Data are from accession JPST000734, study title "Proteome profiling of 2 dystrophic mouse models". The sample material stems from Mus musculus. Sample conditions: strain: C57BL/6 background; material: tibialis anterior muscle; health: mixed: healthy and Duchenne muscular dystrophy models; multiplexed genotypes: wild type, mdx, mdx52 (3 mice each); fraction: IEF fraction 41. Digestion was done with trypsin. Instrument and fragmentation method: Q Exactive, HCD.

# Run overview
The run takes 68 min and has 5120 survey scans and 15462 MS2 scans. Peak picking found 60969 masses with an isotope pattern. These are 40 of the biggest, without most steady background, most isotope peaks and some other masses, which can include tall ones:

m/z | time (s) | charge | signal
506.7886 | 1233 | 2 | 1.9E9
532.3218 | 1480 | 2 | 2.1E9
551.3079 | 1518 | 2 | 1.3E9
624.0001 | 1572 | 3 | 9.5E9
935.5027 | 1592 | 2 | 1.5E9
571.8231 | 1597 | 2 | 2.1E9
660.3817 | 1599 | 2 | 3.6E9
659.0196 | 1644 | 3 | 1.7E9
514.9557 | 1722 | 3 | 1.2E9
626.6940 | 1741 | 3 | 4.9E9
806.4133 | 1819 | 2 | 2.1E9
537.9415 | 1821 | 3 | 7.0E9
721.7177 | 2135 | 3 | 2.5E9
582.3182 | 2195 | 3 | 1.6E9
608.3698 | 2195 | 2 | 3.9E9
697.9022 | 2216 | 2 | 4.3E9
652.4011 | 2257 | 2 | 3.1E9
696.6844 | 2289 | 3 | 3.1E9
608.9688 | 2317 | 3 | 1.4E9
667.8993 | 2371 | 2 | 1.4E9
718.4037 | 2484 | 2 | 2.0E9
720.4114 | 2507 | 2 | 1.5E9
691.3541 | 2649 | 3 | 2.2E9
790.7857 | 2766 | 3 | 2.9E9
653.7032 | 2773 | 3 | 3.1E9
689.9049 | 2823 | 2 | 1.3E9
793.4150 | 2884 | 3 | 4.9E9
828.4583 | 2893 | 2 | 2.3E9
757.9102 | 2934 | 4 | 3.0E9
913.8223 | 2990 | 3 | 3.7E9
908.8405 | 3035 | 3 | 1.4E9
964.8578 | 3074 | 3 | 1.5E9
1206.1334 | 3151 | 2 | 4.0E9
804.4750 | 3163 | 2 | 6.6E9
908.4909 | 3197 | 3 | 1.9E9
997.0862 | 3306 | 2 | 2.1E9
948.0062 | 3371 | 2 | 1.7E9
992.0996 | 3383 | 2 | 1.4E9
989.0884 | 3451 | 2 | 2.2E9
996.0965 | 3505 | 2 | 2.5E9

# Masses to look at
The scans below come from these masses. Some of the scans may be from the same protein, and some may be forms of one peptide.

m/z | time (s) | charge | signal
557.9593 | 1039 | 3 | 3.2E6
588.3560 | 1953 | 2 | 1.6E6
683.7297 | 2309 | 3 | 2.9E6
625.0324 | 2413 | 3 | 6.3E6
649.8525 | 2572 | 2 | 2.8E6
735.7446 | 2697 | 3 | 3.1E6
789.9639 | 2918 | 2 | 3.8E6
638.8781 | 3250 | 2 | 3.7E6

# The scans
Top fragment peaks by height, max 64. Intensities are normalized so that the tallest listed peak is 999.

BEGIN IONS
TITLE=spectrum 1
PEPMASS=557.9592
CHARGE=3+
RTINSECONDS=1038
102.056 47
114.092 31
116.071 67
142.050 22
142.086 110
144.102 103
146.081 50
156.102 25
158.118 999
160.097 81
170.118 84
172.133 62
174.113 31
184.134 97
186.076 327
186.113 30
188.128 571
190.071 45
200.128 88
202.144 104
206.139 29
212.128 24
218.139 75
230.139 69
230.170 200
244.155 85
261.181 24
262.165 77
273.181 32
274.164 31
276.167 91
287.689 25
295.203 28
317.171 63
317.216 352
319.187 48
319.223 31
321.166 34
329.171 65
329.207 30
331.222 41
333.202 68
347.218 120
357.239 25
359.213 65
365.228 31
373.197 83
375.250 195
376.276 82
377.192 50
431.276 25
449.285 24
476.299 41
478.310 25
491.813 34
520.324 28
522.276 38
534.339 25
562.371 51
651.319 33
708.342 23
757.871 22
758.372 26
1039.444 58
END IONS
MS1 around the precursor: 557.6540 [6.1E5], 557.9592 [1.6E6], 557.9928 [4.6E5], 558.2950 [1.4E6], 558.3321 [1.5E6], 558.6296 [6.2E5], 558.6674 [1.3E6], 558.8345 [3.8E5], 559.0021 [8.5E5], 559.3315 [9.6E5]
What it could be:
- (+229.16)-EYEGSEDTRK(+229.16) (0.90)
Assignments:
| m/z | ion |
|---|---|
| 376.28 | y1 |
| 317.22 | y3++ |
| 359.21 | b1 |
| 522.28 | b2 |
| 651.32 | b3 |
| 708.34 | b4 |
| 1039.44 | b7 |
| 331.22 | a1 |
| 102.06 | imm. E |
| 230.17 | tag ion |

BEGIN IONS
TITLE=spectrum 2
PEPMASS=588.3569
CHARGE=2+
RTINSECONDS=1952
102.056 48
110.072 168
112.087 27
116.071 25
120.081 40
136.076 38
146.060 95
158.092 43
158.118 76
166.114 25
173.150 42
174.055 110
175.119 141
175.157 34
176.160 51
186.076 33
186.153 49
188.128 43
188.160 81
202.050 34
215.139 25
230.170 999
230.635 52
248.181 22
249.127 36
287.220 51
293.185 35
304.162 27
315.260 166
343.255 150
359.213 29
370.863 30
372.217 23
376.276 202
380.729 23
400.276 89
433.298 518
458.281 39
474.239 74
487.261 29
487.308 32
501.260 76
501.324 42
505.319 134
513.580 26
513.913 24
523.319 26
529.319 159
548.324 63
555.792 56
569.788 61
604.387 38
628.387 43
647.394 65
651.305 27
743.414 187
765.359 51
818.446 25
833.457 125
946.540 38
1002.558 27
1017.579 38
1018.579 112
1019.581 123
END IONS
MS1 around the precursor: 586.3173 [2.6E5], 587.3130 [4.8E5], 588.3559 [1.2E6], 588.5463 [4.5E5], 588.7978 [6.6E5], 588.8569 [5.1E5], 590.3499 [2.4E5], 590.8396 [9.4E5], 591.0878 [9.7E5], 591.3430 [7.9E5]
What it could be:
- (+229.16)-IGEVDGK(+229.16) (0.50)
- (+229.16)-LGEVDGK(+229.16) (0.50)
These differ only by I and L, which have the same mass.
Assignments, taking the likeliest candidate:
| m/z | ion |
|---|---|
| 376.28 | y1 |
| 433.30 | y2 |
| 548.32 | y3 |
| 647.39 | y4 |
| 833.46 | y6 |
| 343.26 | b1 |
| 400.28 | b2 |
| 529.32 | b3 |
| 628.39 | b4 |
| 743.41 | b5 |
| 315.26 | a1 |
| 501.32 | a3 |
| 102.06 | imm. E |
| 230.17 | tag ion |

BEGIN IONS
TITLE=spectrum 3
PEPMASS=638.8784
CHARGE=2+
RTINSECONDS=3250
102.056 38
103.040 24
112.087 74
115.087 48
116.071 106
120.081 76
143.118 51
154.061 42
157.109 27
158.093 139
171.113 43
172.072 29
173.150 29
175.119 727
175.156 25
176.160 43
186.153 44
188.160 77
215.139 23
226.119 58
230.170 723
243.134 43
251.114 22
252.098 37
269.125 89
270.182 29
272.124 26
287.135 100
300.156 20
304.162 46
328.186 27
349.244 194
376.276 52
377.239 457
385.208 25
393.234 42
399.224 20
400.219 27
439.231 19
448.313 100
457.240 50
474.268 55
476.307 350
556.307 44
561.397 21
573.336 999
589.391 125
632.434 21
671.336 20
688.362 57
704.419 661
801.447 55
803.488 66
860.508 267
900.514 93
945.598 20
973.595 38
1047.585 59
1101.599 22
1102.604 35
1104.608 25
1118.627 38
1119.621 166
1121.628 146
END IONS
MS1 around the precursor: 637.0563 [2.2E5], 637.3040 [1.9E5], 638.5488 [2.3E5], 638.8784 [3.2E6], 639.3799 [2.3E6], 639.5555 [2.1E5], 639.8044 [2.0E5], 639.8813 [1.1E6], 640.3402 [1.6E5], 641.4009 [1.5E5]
What it could be:
- (+229.16)-FVIDVGLER (0.99)
Assignments:
| m/z | ion |
|---|---|
| 175.12 | y1 |
| 304.16 | y2 |
| 474.27 | y4 |
| 573.34 | y5 |
| 688.36 | y6 |
| 801.45 | y7 |
| 900.51 | y8 |
| 377.24 | b1 |
| 476.31 | b2 |
| 589.39 | b3 |
| 704.42 | b4 |
| 803.49 | b5 |
| 860.51 | b6 |
| 973.60 | b7 |
| 157.11 | y1-H2O |
| 158.09 | y1-NH3 |
| 287.14 | y2-NH3 |
| 400.22 | y3-NH3 |
| 457.24 | y4-NH3 |
| 556.31 | y5-NH3 |
| 671.34 | y6-NH3 |
| 349.24 | a1 |
| 448.31 | a2 |
| 561.40 | a3 |
| 945.60 | a7 |
| 143.12 | int(GL-CO) |
| 171.11 | int(GL) |
| 215.14 | int(LE-CO) |
| 243.13 | int(LE) |
| 270.18 | int(VGL) |
| 272.12 | int(DVG) |
| 300.16 | int(GLE) |
| 328.19 | int(VID) |
| 385.21 | int(IDVG) |
| 399.22 | int(VGLE) |
| 102.06 | imm. E |
| 112.09 | imm. R-NH3 |
| 120.08 | imm. F |
| 230.17 | tag ion |

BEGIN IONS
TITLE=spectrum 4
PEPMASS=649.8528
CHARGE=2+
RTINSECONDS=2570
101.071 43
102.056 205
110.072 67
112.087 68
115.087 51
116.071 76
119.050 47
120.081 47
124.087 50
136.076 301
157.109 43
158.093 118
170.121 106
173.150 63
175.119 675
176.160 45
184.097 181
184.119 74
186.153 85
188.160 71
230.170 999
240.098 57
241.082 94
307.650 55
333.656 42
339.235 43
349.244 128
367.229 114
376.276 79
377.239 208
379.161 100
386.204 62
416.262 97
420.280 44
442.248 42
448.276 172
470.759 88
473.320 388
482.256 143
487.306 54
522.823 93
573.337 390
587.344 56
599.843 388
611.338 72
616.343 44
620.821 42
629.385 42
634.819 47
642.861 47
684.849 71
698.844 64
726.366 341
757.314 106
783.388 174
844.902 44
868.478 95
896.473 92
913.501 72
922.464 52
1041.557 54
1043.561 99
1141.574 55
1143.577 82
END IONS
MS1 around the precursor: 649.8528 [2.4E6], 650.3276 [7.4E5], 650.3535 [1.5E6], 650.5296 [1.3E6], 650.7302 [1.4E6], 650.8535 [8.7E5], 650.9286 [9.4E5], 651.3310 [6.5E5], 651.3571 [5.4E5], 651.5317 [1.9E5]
What it could be:
- (+229.16)-FAYDGLK(+100.02)R (0.90)
Assignments:
| m/z | ion |
|---|---|
| 175.12 | y1 |
| 573.34 | y4 |
| 922.46 | y7 |
| 377.24 | b1 |
| 448.28 | b2 |
| 611.34 | b3 |
| 726.37 | b4 |
| 783.39 | b5 |
| 896.47 | b6 |
| 157.11 | y1-H2O |
| 158.09 | y1-NH3 |
| 386.20 | y2-NH3 |
| 349.24 | a1 |
| 420.28 | a2 |
| 868.48 | a6 |
| 112.09 | imm. R-NH3 |
| 120.08 | imm. F |
| 136.08 | imm. Y |
| 230.17 | tag ion |

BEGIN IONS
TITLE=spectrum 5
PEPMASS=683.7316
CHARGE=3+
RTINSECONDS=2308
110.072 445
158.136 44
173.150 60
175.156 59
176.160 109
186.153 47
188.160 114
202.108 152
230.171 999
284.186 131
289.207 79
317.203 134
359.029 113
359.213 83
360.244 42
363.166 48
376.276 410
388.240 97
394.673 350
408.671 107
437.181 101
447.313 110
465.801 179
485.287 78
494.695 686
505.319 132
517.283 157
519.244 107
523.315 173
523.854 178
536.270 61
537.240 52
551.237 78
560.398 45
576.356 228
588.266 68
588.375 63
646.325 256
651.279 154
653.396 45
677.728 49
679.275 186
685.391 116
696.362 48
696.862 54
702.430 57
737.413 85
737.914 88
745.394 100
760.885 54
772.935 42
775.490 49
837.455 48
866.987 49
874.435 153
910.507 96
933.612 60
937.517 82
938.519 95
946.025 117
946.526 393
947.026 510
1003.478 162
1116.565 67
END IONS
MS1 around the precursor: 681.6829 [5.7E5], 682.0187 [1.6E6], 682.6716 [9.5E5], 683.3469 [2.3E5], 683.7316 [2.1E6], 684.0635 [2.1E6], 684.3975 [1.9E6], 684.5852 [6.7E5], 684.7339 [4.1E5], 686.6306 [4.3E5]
What it could be:
- (+229.16)-SAEEVEEIK(+229.16)AEK(+229.16) (0.99)
Assignments:
| m/z | ion |
|---|---|
| 376.28 | y1 |
| 505.32 | y2 |
| 576.36 | y3 |
| 933.61 | y4 |
| 523.85 | y5++ |
| 588.38 | y6++ |
| 702.43 | y8++ |
| 866.99 | y11++ |
| 317.20 | b1 |
| 388.24 | b2 |
| 517.28 | b3 |
| 646.33 | b4 |
| 745.39 | b5 |
| 874.44 | b6 |
| 1003.48 | b7 |
| 1116.57 | b8 |
| 737.41 | b9++ |
| 772.94 | b10++ |
| 837.46 | b11++ |
| 289.21 | a1 |
| 360.24 | a2 |
| 677.73 | p-H2O+++ |
| 230.17 | tag ion |
| 737.91 | b9++ iso1 |

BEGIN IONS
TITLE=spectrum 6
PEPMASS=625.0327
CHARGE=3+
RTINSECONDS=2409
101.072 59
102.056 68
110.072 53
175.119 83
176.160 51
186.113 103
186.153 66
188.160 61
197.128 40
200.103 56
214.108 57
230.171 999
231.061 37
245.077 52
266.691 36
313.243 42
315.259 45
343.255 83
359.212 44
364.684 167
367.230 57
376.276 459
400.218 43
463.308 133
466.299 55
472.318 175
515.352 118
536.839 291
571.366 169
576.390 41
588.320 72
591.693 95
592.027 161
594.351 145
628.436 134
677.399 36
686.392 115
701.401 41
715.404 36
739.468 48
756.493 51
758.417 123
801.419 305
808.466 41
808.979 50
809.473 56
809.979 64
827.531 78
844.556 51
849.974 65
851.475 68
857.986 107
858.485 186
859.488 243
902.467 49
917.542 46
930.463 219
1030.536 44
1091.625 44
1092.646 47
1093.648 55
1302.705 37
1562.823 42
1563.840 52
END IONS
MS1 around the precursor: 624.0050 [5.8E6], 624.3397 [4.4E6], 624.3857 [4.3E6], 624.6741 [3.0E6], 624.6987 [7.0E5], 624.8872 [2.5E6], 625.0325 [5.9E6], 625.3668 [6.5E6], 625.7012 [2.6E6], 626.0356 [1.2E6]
What it could be:
- (+229.16)-LK(+100.02)DDEVAQLRK(+229.16) (0.90)
Assignments:
| m/z | ion |
|---|---|
| 376.28 | y1 |
| 266.69 | y2++ |
| 844.56 | y5 |
| 472.32 | y6++ |
| 536.84 | y7++ |
| 594.35 | y8++ |
| 343.26 | b1 |
| 571.37 | b2 |
| 686.39 | b3 |
| 801.42 | b4 |
| 930.46 | b5 |
| 515.35 | y2-NH3 |
| 628.44 | y3-NH3 |
| 756.49 | y4-NH3 |
| 827.53 | y5-NH3 |
| 315.26 | a1 |
| 902.47 | a5 |
| 101.07 | imm. Q |
| 102.06 | imm. E |
| 230.17 | tag ion |

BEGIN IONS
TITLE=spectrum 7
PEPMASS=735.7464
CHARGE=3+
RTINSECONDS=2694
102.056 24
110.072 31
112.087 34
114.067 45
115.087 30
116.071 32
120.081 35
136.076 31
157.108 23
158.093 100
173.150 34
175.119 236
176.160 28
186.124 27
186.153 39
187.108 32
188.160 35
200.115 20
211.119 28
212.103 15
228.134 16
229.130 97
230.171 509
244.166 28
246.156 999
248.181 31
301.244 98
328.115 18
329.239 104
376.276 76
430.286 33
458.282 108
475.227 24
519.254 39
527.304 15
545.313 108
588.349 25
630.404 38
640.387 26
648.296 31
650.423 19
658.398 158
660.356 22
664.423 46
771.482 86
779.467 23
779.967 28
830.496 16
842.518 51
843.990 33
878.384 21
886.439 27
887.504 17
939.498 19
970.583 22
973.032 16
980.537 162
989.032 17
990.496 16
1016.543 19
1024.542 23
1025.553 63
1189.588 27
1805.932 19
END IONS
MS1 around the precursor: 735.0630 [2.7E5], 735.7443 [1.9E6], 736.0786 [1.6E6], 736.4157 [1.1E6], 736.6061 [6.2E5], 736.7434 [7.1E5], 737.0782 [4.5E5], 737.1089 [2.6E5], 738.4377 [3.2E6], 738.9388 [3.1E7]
What it could be:
- (+229.16)-VESLIAQK(+229.16)TEESADAR (0.99)
Assignments:
| m/z | ion |
|---|---|
| 175.12 | y1 |
| 246.16 | y2 |
| 519.25 | y5 |
| 648.30 | y6 |
| 878.38 | y8 |
| 329.24 | b1 |
| 458.28 | b2 |
| 545.31 | b3 |
| 658.40 | b4 |
| 771.48 | b5 |
| 842.52 | b6 |
| 970.58 | b7 |
| 664.42 | b8++ |
| 779.47 | b10++ |
| 843.99 | b11++ |
| 887.50 | b12++ |
| 980.54 | b14++ |
| 157.11 | y1-H2O |
| 158.09 | y1-NH3 |
| 229.13 | y2-NH3 |
| 527.30 | b3-H2O |
| 640.39 | b4-H2O |
| 301.24 | a1 |
| 430.29 | a2 |
| 630.40 | a4 |
| 102.06 | imm. E |
| 112.09 | imm. R-NH3 |
| 230.17 | tag ion |
| 779.97 | b10++ iso1 |

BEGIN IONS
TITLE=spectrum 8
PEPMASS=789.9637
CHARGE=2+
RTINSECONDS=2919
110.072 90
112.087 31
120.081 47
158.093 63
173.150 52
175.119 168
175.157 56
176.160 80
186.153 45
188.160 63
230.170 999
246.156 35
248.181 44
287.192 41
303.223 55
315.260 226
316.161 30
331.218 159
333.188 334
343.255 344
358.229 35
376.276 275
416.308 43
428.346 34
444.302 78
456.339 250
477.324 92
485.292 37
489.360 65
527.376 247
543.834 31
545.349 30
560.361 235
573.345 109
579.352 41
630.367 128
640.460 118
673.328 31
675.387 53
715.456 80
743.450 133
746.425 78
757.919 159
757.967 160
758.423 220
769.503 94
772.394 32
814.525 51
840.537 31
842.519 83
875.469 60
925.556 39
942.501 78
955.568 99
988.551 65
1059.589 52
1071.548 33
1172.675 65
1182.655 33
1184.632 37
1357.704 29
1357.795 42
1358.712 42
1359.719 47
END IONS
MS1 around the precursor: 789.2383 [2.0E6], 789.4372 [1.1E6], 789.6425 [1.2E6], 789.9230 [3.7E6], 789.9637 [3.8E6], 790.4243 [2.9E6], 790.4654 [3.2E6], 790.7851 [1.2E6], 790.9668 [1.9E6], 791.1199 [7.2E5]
What it could be:
- (+229.16)-ILALEADM(+15.99)TK(+229.16) (0.99)
Assignments:
| m/z | ion |
|---|---|
| 376.28 | y1 |
| 477.32 | y2 |
| 343.26 | b1 |
| 456.34 | b2 |
| 527.38 | b3 |
| 640.46 | b4 |
| 769.50 | b5 |
| 840.54 | b6 |
| 955.57 | b7 |
| 560.36 | y3-CH4SO |
| 675.39 | y4-CH4SO |
| 746.43 | y5-CH4SO |
| 875.47 | y6-CH4SO |
| 988.55 | y7-CH4SO |
| 1059.59 | y8-CH4SO |
| 1172.68 | y9-CH4SO |
| 315.26 | a1 |
| 428.35 | a2 |
| 757.97 | p-CH4SO++ |
| 230.17 | tag ion |

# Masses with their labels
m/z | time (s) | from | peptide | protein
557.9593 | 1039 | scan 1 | (+229.16)-EYEGSEDTRK(+229.16) | Amot
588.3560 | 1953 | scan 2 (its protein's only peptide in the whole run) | (+229.16)-IGEVDGK(+229.16) (I or L uncertain) | Dock4 (rests on one peptide)
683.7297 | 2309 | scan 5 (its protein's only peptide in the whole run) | (+229.16)-SAEEVEEIK(+229.16)AEK(+229.16) | Ppil4 (rests on one peptide)
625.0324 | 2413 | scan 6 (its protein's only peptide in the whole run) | (+229.16)-LK(+100.02)DDEVAQLRK(+229.16) | Ldhb (rests on one peptide)
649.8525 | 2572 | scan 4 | (+229.16)-FAYDGLK(+100.02)R | Ndufs1
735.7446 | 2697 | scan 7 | (+229.16)-VESLIAQK(+229.16)TEESADAR | Lamb1
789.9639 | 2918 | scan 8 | (+229.16)-ILALEADM(+15.99)TK(+229.16) | Amot (or a close relative)
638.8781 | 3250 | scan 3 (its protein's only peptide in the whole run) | (+229.16)-FVIDVGLER | Dhx32 (rests on one peptide)

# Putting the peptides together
- Scans 1 and 8: 2 peptides of Angiomotin (Amot, Q8VHG2). These scans cover residues 505-514 and 650-659 of its 1126 residues. 1 of the peptides could also come from a close relative.